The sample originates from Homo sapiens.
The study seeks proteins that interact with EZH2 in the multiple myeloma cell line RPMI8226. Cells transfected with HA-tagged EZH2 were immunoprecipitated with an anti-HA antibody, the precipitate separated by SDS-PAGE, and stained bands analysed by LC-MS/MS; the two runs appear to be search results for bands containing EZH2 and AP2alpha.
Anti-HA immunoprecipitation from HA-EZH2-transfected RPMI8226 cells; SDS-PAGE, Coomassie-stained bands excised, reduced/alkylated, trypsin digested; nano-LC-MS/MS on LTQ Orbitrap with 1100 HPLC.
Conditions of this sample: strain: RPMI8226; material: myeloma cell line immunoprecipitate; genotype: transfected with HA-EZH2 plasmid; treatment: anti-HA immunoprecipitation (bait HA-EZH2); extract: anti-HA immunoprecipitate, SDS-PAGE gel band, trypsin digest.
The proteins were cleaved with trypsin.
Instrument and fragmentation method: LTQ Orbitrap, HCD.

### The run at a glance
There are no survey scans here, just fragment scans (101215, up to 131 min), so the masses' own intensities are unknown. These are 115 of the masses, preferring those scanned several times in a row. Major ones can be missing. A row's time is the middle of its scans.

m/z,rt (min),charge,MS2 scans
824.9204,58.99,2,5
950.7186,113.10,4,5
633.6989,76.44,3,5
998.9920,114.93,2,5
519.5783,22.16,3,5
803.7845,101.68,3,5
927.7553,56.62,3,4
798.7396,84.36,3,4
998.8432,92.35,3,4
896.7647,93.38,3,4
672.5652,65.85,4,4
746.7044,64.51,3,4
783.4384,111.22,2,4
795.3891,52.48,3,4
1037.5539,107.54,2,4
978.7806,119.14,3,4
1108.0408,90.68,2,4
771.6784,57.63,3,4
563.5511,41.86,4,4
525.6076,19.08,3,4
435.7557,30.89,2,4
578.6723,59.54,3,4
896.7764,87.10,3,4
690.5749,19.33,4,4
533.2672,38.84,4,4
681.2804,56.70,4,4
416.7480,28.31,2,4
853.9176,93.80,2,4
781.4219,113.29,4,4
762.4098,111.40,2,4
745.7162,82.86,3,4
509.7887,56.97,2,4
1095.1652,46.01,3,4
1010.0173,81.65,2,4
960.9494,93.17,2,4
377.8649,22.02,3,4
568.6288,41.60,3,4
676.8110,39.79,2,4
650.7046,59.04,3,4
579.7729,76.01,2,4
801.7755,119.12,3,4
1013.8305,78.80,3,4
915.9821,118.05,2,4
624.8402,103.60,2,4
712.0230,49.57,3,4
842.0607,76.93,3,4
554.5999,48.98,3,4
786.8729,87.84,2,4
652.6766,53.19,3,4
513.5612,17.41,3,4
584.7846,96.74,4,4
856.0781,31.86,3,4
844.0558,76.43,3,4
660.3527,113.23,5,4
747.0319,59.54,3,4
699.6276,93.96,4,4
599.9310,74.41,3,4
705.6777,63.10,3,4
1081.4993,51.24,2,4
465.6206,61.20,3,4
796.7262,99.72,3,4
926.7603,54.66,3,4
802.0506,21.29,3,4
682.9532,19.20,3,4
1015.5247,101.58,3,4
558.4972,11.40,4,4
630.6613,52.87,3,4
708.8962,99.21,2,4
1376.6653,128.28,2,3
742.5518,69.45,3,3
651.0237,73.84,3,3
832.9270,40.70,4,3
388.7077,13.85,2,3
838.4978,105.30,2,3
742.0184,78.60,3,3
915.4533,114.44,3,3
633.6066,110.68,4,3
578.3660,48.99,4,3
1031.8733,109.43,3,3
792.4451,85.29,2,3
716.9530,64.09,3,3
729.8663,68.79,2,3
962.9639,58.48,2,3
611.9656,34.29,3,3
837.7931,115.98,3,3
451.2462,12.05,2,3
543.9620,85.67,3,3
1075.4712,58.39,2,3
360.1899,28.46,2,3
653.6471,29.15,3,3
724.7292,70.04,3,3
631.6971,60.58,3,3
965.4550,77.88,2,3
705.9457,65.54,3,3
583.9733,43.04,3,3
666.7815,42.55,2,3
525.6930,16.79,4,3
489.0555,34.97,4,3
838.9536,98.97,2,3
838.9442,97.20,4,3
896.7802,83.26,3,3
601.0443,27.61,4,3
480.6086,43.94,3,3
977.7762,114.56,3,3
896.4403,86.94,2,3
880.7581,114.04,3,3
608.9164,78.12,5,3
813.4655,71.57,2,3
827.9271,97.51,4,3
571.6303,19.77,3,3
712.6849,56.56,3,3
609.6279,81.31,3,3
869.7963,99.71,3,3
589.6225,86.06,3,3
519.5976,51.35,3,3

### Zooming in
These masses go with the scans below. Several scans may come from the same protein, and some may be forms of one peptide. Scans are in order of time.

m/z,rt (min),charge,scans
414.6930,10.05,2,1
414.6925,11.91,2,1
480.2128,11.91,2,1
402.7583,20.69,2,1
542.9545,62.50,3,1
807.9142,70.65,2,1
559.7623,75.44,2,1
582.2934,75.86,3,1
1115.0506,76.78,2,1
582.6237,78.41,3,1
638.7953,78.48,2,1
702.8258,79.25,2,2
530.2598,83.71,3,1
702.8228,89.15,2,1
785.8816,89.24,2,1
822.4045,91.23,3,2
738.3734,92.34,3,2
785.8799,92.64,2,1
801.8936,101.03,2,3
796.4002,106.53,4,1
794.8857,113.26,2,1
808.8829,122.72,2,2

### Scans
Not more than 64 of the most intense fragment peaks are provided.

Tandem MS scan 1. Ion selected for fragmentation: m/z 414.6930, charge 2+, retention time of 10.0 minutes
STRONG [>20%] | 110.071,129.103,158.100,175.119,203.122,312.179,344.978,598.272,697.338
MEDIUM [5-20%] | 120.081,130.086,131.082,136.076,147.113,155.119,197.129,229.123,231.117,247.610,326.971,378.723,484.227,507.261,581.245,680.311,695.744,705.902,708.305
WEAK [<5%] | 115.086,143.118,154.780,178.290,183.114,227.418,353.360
Likeliest peptide: MVNGDHR
Match confidence: 99%
Next best: nothing close
Source protein: Histone-lysine N-methyltransferase EZH2 (EZH2, Q15910) (or a close relative)
Peak assignments:
y(1)	175.119
y(2)	312.179
y(4)	484.227
y(5)	598.272
y(6)	697.338
b(2)	231.117
y(5)-NH3	581.245
y(6)-NH3	680.311
a(2)	203.122
Imm-H	110.071

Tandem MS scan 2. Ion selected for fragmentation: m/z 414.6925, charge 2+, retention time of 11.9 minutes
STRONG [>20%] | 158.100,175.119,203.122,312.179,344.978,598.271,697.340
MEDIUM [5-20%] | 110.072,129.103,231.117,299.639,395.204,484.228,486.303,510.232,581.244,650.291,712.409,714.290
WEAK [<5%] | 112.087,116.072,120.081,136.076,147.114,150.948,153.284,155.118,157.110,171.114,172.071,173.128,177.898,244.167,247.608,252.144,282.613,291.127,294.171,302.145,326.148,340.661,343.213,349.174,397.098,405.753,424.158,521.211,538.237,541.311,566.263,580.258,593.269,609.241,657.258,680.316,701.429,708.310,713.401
The same precursor as scan 1, but 2 min later. Shared peaks include that scan's b(2), y(1), y(2), y(4), y(5) and y(6).
Likeliest peptide: MVNGDHR
Match confidence: 98%
Next best: nothing close
Source protein: Histone-lysine N-methyltransferase EZH2 (EZH2, Q15910) (or a close relative)
Peak assignments:
y(1)	175.119
y(2)	312.179
y(4)	484.228
y(5)	598.271
y(5)++	299.639
y(6)	697.340
y(6)++	349.174
b(2)	231.117
y(1)-H2O	157.110
y(2)-H2O	294.171
y(5)-H2O	580.258
y(5)-NH3	581.244
y(5)-NH3++	291.127
y(6)-NH3	680.316
y(6)-NH3++	340.661
a(2)	203.122
NG internal	172.071
NGDH internal	424.158
Imm-H	110.072
Imm-R-NH3	112.087

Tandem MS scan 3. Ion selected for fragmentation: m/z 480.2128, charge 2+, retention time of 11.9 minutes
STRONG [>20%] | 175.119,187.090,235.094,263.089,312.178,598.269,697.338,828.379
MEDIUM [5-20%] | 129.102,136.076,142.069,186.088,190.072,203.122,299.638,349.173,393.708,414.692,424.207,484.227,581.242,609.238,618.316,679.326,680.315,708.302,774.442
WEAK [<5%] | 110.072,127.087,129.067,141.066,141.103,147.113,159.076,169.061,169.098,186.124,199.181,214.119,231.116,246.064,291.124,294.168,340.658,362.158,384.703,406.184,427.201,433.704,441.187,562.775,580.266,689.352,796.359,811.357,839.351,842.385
Compared with scan 1, the neutral mass is about 131.04 Da heavier. Shared peaks include scan 1's y(1), y(2), y(4), y(5) and y(6). Moved by the same mass: scan 1's b(2) to 362.158 (b(3) here).
Likeliest peptide: MMVNGDHR
Match confidence: 99%
Next best: nothing close
Source protein: Histone-lysine N-methyltransferase EZH2 (EZH2, Q15910)
Peak assignments:
y(1)	175.119
y(2)	312.178
y(3)	427.201
y(4)	484.227
y(5)	598.269
y(5)++	299.638
y(6)	697.338
y(6)++	349.173
y(7)	828.379
y(7)++	414.692
b(2)	263.089
b(3)	362.158
y(2)-H2O	294.168
y(5)-NH3	581.242
y(5)-NH3++	291.124
y(6)-H2O	679.326
y(6)-NH3	680.315
y(6)-NH3++	340.658
y(7)-NH3	811.357
y(7)-NH3++	406.184
a(2)	235.094
VN-CO internal	186.124
MV-CO internal	203.122
VN internal	214.119
MV internal	231.116
Imm-H	110.072

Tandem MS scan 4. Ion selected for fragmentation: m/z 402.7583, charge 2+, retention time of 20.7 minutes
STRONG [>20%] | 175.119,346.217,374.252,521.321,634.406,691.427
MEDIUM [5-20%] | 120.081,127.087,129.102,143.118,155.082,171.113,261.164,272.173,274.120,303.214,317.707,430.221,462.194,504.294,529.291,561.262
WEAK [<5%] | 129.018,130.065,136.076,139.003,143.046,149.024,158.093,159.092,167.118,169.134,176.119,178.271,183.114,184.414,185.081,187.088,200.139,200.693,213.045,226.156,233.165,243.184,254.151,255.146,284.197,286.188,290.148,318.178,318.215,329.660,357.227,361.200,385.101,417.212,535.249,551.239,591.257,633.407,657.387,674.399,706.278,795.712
Likeliest peptide: IGIFAKR
Match confidence: 99%
Next best: nothing close
Source protein: Histone-lysine N-methyltransferase EZH2 (EZH2, Q15910) (or a close relative)
Peak assignments:
y(1)	175.119
y(2)	303.214
y(3)	374.252
y(4)	521.321
y(4)++	261.164
y(5)	634.406
y(5)++	317.707
y(6)	691.427
y(6)++	346.217
b(2)	171.113
b(3)	284.197
y(1)-NH3	158.093
y(2)-NH3	286.188
y(3)-NH3	357.227
y(4)-NH3	504.294
y(6)-NH3	674.399
a(2)	143.118
AK internal	200.139
Imm-F	120.081

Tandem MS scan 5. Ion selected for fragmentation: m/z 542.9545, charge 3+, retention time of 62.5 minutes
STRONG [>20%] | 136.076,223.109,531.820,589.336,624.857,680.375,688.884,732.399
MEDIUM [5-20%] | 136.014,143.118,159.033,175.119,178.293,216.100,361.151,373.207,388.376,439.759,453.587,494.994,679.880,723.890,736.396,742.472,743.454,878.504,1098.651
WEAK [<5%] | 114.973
Likeliest peptide: YSQADALK[+14.0157]YVGIER
Match confidence: 80%
Next best: YSQADALKYVGIE[+14.0157]R (confidence 5%)
The peaks do not settle the modification site.
Source protein: Histone-lysine N-methyltransferase EZH2 (EZH2, Q15910) (or a close relative)
Peak assignments for the first candidate:
y(1)	175.119
y(6)	736.396
y(7)	878.504
y(7)++	439.759
y(9)++	531.820
y(10)++	589.336
y(11)++	624.857
y(12)++	688.884
y(13)++	732.399
y(12)-H2O++	679.880
y(12)-NH3++	680.375
y(13)-NH3++	723.890
b(3)-H2O	361.151
a(2)	223.109
SQ internal	216.100
Imm-Y	136.076

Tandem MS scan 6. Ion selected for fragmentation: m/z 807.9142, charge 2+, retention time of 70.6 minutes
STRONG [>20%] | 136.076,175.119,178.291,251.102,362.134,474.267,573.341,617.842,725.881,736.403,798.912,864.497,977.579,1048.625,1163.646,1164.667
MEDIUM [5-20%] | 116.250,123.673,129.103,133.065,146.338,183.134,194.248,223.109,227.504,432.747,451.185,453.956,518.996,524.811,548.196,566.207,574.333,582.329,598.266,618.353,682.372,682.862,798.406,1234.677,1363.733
Likeliest peptide: YSQ[+0.9840]ADALKYVGIER via the M+1 peak
Match confidence: 90%
Next best: nothing close
Source protein: Histone-lysine N-methyltransferase EZH2 (EZH2, Q15910) (or a close relative)
Peak assignments:
y(1)	175.119
y(4)	474.267
y(5)	573.341
y(6)	736.403
y(7)	864.497
y(7)++	432.747
y(8)	977.579
y(9)	1048.625
y(9)++	524.811
y(10)	1163.646
y(10)++	582.329
y(11)	1234.677
y(11)++	617.842
y(12)	1363.733
y(12)++	682.372
y(13)++	725.881
b(2)	251.102
b(4)	451.185
b(5)	566.207
b(3)-H2O	362.134
b(5)-H2O	548.196
a(2)	223.109
precursor-H2O++	798.406
precursor-NH3++	798.912
Imm-Y	136.076

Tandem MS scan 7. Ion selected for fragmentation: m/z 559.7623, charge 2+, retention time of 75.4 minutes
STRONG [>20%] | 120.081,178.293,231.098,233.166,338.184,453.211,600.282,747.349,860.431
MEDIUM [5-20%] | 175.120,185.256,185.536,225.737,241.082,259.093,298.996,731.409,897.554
Likeliest peptide: EELFFDYR
Match confidence: 99%
Next best: nothing close
Source protein: Histone-lysine N-methyltransferase EZH2 (EZH2, Q15910) (or a close relative)
Peak assignments:
y(1)	175.120
y(2)	338.184
y(3)	453.211
y(4)	600.282
y(5)	747.349
y(6)	860.431
b(2)	259.093
b(2)-H2O	241.082
a(2)	231.098
Imm-F	120.081

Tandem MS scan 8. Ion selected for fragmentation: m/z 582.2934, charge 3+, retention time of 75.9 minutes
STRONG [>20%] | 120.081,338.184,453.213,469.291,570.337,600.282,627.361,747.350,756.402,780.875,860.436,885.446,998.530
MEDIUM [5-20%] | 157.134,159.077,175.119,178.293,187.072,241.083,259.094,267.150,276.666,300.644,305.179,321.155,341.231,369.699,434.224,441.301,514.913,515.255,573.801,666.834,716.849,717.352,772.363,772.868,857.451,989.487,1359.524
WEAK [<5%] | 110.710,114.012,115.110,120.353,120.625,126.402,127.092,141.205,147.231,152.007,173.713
Relative to scan 7, this peptide measures about 626.35 Da heavier. Shared peaks include scan 7's y(1), y(2), y(3), y(4), y(5) and y(6). Moved by the same mass: scan 7's b(2) to 885.446 (b(8) here).
Likeliest peptide: RAIQTGEELFFDYR
Match confidence: 99%
Next best: nothing close
Source protein: Histone-lysine N-methyltransferase EZH2 (EZH2, Q15910)
Peak assignments:
y(1)	175.119
y(2)	338.184
y(3)	453.213
y(4)	600.282
y(4)++	300.644
y(5)	747.350
y(6)	860.436
y(7)	989.487
b(3)	341.231
b(4)	469.291
b(5)	570.337
b(6)	627.361
b(7)	756.402
b(8)	885.446
b(9)	998.530
y(2)-NH3	321.155
b(5)-H2O++	276.666
b(6)-H2O++	305.179
b(7)-H2O++	369.699
b(8)-H2O++	434.224
a(8)	857.451
TG internal	159.077
GE internal	187.072
EE-H2O internal	241.083
EE internal	259.094
Imm-F	120.081

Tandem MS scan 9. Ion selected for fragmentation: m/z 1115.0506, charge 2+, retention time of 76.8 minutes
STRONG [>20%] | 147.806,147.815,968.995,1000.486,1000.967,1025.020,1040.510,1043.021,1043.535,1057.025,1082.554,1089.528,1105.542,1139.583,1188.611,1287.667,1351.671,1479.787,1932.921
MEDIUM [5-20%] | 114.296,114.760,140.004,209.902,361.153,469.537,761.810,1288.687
Likeliest peptide: YSQADALKYVGIEREM[+15.9949]EIP via the M+1 peak
Match confidence: 90%
Next best: nothing close
Source protein: Histone-lysine N-methyltransferase EZH2 (EZH2, Q15910)
Peak assignments:
y(9)	1089.528
y(10)	1188.611
y(11)	1351.671
y(12)	1479.787
b(9)	1040.510
b(10)	1139.583
b(17)++	1000.486
b(18)++	1057.025
y(11)-CH4SO	1287.667
b(3)-H2O	361.153
precursor-CH4SO++	1082.554
precursor-H2O++	1105.542

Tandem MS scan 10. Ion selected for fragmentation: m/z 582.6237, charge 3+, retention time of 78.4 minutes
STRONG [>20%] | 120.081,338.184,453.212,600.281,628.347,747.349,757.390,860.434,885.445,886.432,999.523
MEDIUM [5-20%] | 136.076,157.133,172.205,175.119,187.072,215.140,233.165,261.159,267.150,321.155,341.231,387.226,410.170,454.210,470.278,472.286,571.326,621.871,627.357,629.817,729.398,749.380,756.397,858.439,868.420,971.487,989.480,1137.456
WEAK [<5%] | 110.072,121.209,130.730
Relative to scan 8, the neutral mass is about 0.99 Da heavier. Shared peaks include scan 8's b(3), y(1), y(2), y(3), y(4), y(5), y(6) and y(7). Shifted by that mass: scan 8's b(4) to 470.278, b(5) to 571.326, b(6) to 628.347, b(7) to 757.390, b(8) to 886.432.
Likeliest peptide: RAIQ[+0.9840]TGEELFFDYR
Match confidence: 99%
Next best: nothing close
Source protein: Histone-lysine N-methyltransferase EZH2 (EZH2, Q15910)
Peak assignments:
y(1)	175.119
y(2)	338.184
y(3)	453.212
y(4)	600.281
y(5)	747.349
y(6)	860.434
y(7)	989.480
b(3)	341.231
b(4)	470.278
b(5)	571.326
b(6)	628.347
b(7)	757.390
b(8)	886.432
b(9)	999.523
y(2)-NH3	321.155
b(8)-H2O	868.420
a(7)	729.398
a(8)	858.439
GE internal	187.072
FFD internal	410.170
Imm-F	120.081
Imm-Y	136.076

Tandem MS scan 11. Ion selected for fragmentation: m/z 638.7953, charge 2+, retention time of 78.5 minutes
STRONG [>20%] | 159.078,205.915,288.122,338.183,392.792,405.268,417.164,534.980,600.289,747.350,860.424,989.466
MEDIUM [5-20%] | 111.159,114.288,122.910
Compared with scan 7, the neutral mass is about 158.07 Da heavier. Shared peaks include scan 7's y(2), y(4), y(5) and y(6). Shifted by that mass: scan 7's b(2) to 417.164 (b(4) here).
Likeliest peptide: TGEELFFDYR
Match confidence: 99%
Next best: nothing close
Source protein: Histone-lysine N-methyltransferase EZH2 (EZH2, Q15910)
Peak assignments:
y(2)	338.183
y(4)	600.289
y(5)	747.350
y(6)	860.424
y(7)	989.466
b(2)	159.078
b(3)	288.122
b(4)	417.164

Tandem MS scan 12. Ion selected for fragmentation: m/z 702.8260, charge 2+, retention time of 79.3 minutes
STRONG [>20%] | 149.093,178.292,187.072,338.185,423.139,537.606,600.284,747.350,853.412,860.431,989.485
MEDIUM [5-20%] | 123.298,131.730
Relative to scan 11, this peptide measures about 128.06 Da heavier. Shared peaks include scan 11's y(2), y(4), y(5), y(6) and y(7).
Likeliest peptide: QTGEELFFDYR
Match confidence: 99%
Next best: nothing close
Source protein: Histone-lysine N-methyltransferase EZH2 (EZH2, Q15910)
Peak assignments:
y(2)	338.185
y(4)	600.284
y(5)	747.350
y(6)	860.431
y(7)	989.485
GE internal	187.072

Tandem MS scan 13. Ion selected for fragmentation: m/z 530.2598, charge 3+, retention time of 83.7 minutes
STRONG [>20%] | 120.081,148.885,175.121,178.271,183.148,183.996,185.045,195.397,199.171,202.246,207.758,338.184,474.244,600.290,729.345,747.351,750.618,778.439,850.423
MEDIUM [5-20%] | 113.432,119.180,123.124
Compared with scan 8, this peptide measures about 156.10 Da lighter. The peaks in common include scan 8's y(1), y(2) and y(5). Shifted by that mass: that scan's b(8) to 729.345 (b(7) here).
Likeliest peptide: AIQTGEELFFDYR
Match confidence: 90%
Next best: nothing close
Source protein: Histone-lysine N-methyltransferase EZH2 (EZH2, Q15910)
Peak assignments:
y(1)	175.121
y(2)	338.184
y(5)	747.351
b(7)	729.345
Imm-F	120.081

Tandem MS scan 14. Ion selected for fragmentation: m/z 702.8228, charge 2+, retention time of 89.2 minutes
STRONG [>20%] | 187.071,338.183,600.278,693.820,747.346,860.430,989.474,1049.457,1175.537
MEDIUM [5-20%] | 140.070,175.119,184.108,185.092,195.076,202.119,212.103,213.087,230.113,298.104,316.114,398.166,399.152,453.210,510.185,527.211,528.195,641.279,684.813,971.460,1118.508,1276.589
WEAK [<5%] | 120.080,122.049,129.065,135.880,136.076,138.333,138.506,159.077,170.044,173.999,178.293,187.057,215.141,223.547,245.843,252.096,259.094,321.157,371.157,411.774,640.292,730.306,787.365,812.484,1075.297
Same precursor as scan 12, but 10 min later. The peaks in common include that scan's y(2), y(4), y(5), y(6) and y(7).
Likeliest peptide: QTGEELFFDYR
Match confidence: 99%
Next best: nothing close
Source protein: Histone-lysine N-methyltransferase EZH2 (EZH2, Q15910)
Peak assignments:
y(1)	175.119
y(2)	338.183
y(3)	453.210
y(4)	600.278
y(5)	747.346
y(6)	860.430
y(7)	989.474
y(8)	1118.508
y(9)	1175.537
y(10)	1276.589
b(2)	230.113
y(2)-NH3	321.157
y(7)-H2O	971.460
b(2)-H2O	212.103
b(2)-NH3	213.087
b(4)-H2O	398.166
b(4)-NH3	399.152
b(5)-H2O	527.211
b(5)-NH3	528.195
b(6)-H2O	640.292
b(6)-NH3	641.279
b(7)-H2O	787.365
b(9)-H2O	1049.457
a(2)	202.119
precursor-H2O++	693.820
TG internal	159.077
GE internal	187.071
EE internal	259.094
GEE-H2O internal	298.104
GEE internal	316.114
Imm-F	120.080
Imm-Y	136.076

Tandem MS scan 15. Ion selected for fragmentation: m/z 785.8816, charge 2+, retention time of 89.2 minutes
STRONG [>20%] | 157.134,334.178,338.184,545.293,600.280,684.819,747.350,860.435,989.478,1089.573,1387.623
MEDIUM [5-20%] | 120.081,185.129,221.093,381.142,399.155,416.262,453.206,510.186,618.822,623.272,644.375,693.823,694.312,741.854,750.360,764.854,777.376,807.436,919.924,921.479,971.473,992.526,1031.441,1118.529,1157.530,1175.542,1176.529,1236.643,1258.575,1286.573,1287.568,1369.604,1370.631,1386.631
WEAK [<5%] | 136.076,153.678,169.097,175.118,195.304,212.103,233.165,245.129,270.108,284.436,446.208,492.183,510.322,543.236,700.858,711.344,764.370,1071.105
Compared with scan 13, the neutral mass is about 18.01 Da lighter. Recurring here: that scan's y(1), y(2) and y(5). Moved by the same mass: scan 13's b(7) to 711.344.
Likeliest peptide: AIQT[-18.0106]GEELFFDYR
Match confidence: 90%
Next best: nothing close
Source protein: Histone-lysine N-methyltransferase EZH2 (EZH2, Q15910)
Peak assignments:
y(1)	175.118
y(2)	338.184
y(3)	453.206
y(4)	600.280
y(5)	747.350
y(6)	860.435
y(7)	989.478
y(8)	1118.529
y(9)	1175.542
y(10)	1258.575
y(11)	1386.631
y(11)++	693.823
y(12)++	750.360
b(2)	185.129
b(7)	711.344
b(9)	971.473
y(9)-H2O	1157.530
y(11)-NH3	1369.604
y(11)-H2O++	684.819
y(12)-NH3++	741.854
b(7)-NH3	694.312
a(2)	157.134
precursor-NH3++	777.376
QT[-18.0106] internal	212.103
T[-18.0106]GE internal	270.108
T[-18.0106]GEE internal	399.155
Imm-F	120.081
Imm-Y	136.076

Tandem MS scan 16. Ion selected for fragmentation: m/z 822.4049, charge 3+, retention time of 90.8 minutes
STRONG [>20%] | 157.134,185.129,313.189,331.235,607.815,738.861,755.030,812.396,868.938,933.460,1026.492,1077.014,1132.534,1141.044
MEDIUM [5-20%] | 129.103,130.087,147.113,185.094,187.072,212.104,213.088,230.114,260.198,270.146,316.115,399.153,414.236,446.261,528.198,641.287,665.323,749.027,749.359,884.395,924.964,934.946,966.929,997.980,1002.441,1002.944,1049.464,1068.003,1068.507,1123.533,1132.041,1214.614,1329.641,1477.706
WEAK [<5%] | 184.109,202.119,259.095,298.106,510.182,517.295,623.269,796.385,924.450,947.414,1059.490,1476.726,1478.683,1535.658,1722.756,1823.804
Likeliest peptide: AIQTGEELFFDYRYSQADALK
Match confidence: 99%
Next best: nothing close
Source protein: Histone-lysine N-methyltransferase EZH2 (EZH2, Q15910)
Peak assignments:
y(1)	147.113
y(2)	260.198
y(3)	331.235
y(4)	446.261
y(5)	517.295
y(10)	1214.614
y(10)++	607.815
y(11)	1329.641
y(11)++	665.323
y(12)	1476.726
y(12)++	738.861
y(13)++	812.396
y(14)++	868.938
y(15)++	933.460
y(16)++	997.980
y(17)++	1026.492
y(18)++	1077.014
y(19)++	1141.044
b(2)	185.129
b(3)	313.189
b(4)	414.236
y(1)-H2O	129.103
y(1)-NH3	130.087
y(15)-H2O++	924.450
y(18)-NH3++	1068.507
y(19)-H2O++	1132.041
y(19)-NH3++	1132.534
a(2)	157.134
GE internal	187.072
QT-CO internal	202.119
QT-H2O internal	212.104
QT internal	230.114
EE internal	259.095
GEE-H2O internal	298.106
GEE internal	316.115

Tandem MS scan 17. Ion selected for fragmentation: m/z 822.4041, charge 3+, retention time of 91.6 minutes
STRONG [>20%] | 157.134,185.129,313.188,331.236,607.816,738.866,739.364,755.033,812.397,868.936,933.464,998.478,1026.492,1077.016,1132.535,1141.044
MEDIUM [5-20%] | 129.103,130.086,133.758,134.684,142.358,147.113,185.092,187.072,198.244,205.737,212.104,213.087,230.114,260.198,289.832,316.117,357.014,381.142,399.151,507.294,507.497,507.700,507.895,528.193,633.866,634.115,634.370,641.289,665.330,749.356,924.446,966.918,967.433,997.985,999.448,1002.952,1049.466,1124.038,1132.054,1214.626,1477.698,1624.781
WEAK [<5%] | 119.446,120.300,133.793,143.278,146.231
Same precursor as scan 16. Recurring here: scan 16's y(12)++, y(13)++, y(14)++, y(15)++, y(16)++, y(17)++, y(18)++ and y(19)++.
Likeliest peptide: AIQTGEELFFDYRYSQADALK
Match confidence: 99%
Next best: nothing close
Source protein: Histone-lysine N-methyltransferase EZH2 (EZH2, Q15910)
Peak assignments:
y(1)	147.113
y(2)	260.198
y(3)	331.236
y(10)	1214.626
y(10)++	607.816
y(11)++	665.330
y(12)++	738.866
y(13)++	812.397
y(14)++	868.936
y(15)++	933.464
y(16)++	997.985
y(17)++	1026.492
y(18)++	1077.016
y(19)++	1141.044
b(2)	185.129
b(3)	313.188
y(1)-H2O	129.103
y(1)-NH3	130.086
y(15)-H2O++	924.446
y(19)-H2O++	1132.054
y(19)-NH3++	1132.535
a(2)	157.134
GE internal	187.072
QT-H2O internal	212.104
QT internal	230.114
GEE internal	316.117
y(12)++ 13C	739.364
y(16)++ 13C	998.478

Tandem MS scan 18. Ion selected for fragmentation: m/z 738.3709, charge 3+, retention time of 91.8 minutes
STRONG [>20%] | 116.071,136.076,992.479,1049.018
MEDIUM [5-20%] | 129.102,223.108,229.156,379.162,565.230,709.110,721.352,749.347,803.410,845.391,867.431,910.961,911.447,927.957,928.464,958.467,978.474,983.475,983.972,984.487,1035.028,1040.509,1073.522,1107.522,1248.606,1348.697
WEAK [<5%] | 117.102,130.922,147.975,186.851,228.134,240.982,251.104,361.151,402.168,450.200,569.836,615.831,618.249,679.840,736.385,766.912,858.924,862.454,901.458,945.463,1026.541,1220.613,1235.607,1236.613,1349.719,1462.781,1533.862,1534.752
Likeliest peptide: YSQADALKYVGIEREMEIP via the M+1 peak
Match confidence: 99%
Next best: nothing close
Source protein: Histone-lysine N-methyltransferase EZH2 (EZH2, Q15910)
Peak assignments:
y(1)	116.071
y(2)	229.156
y(9)	1073.522
b(2)	251.104
b(3)	379.162
b(4)	450.200
b(5)	565.230
b(7)	749.347
b(9)	1040.509
b(16)++	927.957
b(17)++	992.479
b(18)++	1049.018
b(3)-H2O	361.151
b(6)-H2O	618.249
b(17)-H2O++	983.475
b(17)-NH3++	983.972
a(2)	223.108
a(7)	721.352
Imm-Y	136.076
b(16)++ 13C	928.464

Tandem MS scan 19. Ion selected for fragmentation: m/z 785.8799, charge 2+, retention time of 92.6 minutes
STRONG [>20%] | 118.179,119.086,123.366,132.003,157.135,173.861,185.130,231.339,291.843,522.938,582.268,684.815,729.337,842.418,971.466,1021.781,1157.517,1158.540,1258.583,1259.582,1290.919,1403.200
Likeliest peptide: AIQTGEELFFD[-18.0106]YR
Match confidence: 85%
Next best: nothing close
Source protein: Histone-lysine N-methyltransferase EZH2 (EZH2, Q15910)
Peak assignments:
y(4)	582.268
y(7)	971.466
y(9)	1157.517
y(10)	1258.583
b(2)	185.130
b(7)	729.337
b(8)	842.418
y(11)-H2O++	684.815
a(2)	157.135
y(10) 13C	1259.582

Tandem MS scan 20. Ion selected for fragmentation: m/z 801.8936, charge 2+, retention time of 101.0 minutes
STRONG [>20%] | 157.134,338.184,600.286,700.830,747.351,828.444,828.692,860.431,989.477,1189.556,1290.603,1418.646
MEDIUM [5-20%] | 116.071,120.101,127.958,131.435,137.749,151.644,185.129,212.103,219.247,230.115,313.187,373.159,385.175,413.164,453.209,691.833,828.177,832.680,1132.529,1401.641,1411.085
Relative to scan 15, the neutral mass is about 32.02 Da heavier. Recurring here: scan 15's b(2), y(2), y(3), y(4), y(5), y(6) and y(7). Moved by the same mass: that scan's y(10) to 1290.603, y(11) to 1418.646.
Likeliest peptide: AIQTGE[+14.0157]ELFFDYR
Match confidence: 90%
Next best: nothing close
Source protein: Histone-lysine N-methyltransferase EZH2 (EZH2, Q15910)
Peak assignments:
y(2)	338.184
y(3)	453.209
y(4)	600.286
y(5)	747.351
y(6)	860.431
y(7)	989.477
y(8)	1132.529
y(9)	1189.556
y(10)	1290.603
y(11)	1418.646
b(2)	185.129
b(3)	313.187
y(11)-NH3	1401.641
y(11)-H2O++	700.830
a(2)	157.134
QT-H2O internal	212.103
QT internal	230.115

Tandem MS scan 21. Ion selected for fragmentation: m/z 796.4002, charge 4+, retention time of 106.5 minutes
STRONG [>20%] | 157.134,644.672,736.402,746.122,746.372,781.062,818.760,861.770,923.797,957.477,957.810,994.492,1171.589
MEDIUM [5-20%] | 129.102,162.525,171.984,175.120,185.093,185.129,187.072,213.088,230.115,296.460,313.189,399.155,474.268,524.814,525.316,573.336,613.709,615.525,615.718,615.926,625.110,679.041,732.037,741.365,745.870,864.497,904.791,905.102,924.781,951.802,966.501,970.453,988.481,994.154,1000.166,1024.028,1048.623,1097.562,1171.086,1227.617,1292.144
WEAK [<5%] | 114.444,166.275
Against scan 16, this peptide measures about 717.38 Da heavier. The peaks in common include scan 16's b(2) and b(3). Moved by the same mass, divided by the ion's charge: scan 16's y(1) to 864.497 (y(7) here), y(3) to 1048.623 (y(9) here), y(10)++ to 966.501 (y(16)++ here), y(11)++ to 1024.028 (y(17)++ here), y(12)++ to 1097.562 (y(18)++ here).
Likeliest peptide: AIQTGEELFFDYRYSQADALKYVGIER
Match confidence: 99%
Next best: nothing close
Source protein: Histone-lysine N-methyltransferase EZH2 (EZH2, Q15910)
Peak assignments:
y(1)	175.120
y(4)	474.268
y(5)	573.336
y(6)	736.402
y(7)	864.497
y(9)	1048.623
y(9)++	524.814
y(16)++	966.501
y(16)+++	644.672
y(17)++	1024.028
y(18)++	1097.562
y(18)+++	732.037
y(19)++	1171.086
y(19)+++	781.062
y(20)++	1227.617
y(20)+++	818.760
y(21)++	1292.144
y(21)+++	861.770
y(22)+++	904.791
y(23)+++	923.797
y(24)+++	957.477
y(25)+++	1000.166
b(2)	185.129
b(3)	313.189
a(2)	157.134
GE internal	187.072
QT internal	230.115
y(24)+++ 13C	957.810
y(19)++ 13C	1171.589

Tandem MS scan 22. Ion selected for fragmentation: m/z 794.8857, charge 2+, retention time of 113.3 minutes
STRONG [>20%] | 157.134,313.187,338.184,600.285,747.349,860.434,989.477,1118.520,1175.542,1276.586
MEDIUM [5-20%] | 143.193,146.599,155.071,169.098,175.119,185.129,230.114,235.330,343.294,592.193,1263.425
Same neutral mass as scan 13, at another charge, but 30 min later. The peaks in common include that scan's y(1), y(2) and y(5).
Likeliest peptide: AIQTGEELFFDYR
Match confidence: 99%
Next best: nothing close
Source protein: Histone-lysine N-methyltransferase EZH2 (EZH2, Q15910)
Peak assignments:
y(1)	175.119
y(2)	338.184
y(4)	600.285
y(5)	747.349
y(6)	860.434
y(8)	1118.520
y(9)	1175.542
y(10)	1276.586
b(2)	185.129
b(3)	313.187
a(2)	157.134
QT internal	230.114

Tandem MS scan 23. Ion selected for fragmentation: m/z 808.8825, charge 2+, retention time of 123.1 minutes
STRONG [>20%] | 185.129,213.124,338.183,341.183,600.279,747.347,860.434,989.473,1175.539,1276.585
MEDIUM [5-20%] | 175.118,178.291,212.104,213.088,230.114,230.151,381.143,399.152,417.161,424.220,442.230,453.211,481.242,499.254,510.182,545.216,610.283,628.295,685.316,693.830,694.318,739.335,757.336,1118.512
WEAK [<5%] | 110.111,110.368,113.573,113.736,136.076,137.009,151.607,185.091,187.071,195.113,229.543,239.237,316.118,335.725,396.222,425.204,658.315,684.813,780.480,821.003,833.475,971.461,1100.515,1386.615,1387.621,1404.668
Compared with scan 13, the neutral mass is about 27.99 Da heavier. Recurring here: that scan's y(1), y(2) and y(5). Moved by the same mass: scan 13's b(7) to 757.336.
Likeliest peptide: [+27.9949]-AIQTGEELFFDYR
Match confidence: 85%
Next best: nothing close
Source protein: Histone-lysine N-methyltransferase EZH2 (EZH2, Q15910)
Peak assignments:
y(1)	175.118
y(2)	338.183
y(3)	453.211
y(4)	600.279
y(5)	747.347
y(6)	860.434
y(7)	989.473
y(8)	1118.512
y(9)	1175.539
y(10)	1276.585
b(2)	213.124
b(3)	341.183
b(4)	442.230
b(5)	499.254
b(6)	628.295
b(7)	757.336
y(7)-H2O	971.461
y(8)-H2O	1100.515
y(11)-NH3	1387.621
y(11)-NH3++	694.318
b(2)-H2O	195.113
b(4)-H2O	424.220
b(4)-NH3	425.204
b(5)-H2O	481.242
b(6)-H2O	610.283
a(2)	185.129
GE internal	187.071
QT-H2O internal	212.104
QT internal	230.114
TGEE internal	417.161
Imm-Y	136.076

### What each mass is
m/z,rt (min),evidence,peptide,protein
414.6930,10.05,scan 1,MVNGDHR,EZH2 (or a close relative)
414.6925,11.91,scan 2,MVNGDHR,EZH2 (or a close relative)
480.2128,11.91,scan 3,MMVNGDHR,EZH2
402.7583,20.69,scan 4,IGIFAKR,EZH2 (or a close relative)
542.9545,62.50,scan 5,YSQADALK[+14.0157]YVGIER (site uncertain),EZH2 (or a close relative)
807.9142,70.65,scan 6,YSQ[+0.9840]ADALKYVGIER via the M+1 peak,EZH2 (or a close relative)
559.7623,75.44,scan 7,EELFFDYR,EZH2 (or a close relative)
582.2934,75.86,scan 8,RAIQTGEELFFDYR,EZH2
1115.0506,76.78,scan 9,YSQADALKYVGIEREM[+15.9949]EIP via the M+1 peak,EZH2
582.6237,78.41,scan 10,RAIQ[+0.9840]TGEELFFDYR,EZH2
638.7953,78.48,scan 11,TGEELFFDYR,EZH2
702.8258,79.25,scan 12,QTGEELFFDYR,EZH2
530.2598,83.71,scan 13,AIQTGEELFFDYR,EZH2
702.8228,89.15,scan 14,QTGEELFFDYR,EZH2
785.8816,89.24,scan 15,AIQT[-18.0106]GEELFFDYR,EZH2
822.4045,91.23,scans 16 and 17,AIQTGEELFFDYRYSQADALK,EZH2
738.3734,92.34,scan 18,YSQADALKYVGIEREMEIP via the M+1 peak,EZH2
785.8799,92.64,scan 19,AIQTGEELFFD[-18.0106]YR,EZH2
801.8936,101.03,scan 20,AIQTGE[+14.0157]ELFFDYR,EZH2
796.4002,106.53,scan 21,AIQTGEELFFDYRYSQADALKYVGIER,EZH2
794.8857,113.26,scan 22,AIQTGEELFFDYR,EZH2
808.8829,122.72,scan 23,[+27.9949]-AIQTGEELFFDYR,EZH2

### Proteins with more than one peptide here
- Scans 1, 2, 3, 4, 5, 6, 7, 8, 9, 10, 11, 12, 13, 14, 15, 16, 17, 18, 19, 20, 21, 22 and 23: 12 peptides of Histone-lysine N-methyltransferase EZH2 (EZH2, Q15910). These scans cover residues 700-746 of its 746 residues. 4 of the peptides could also come from a close relative.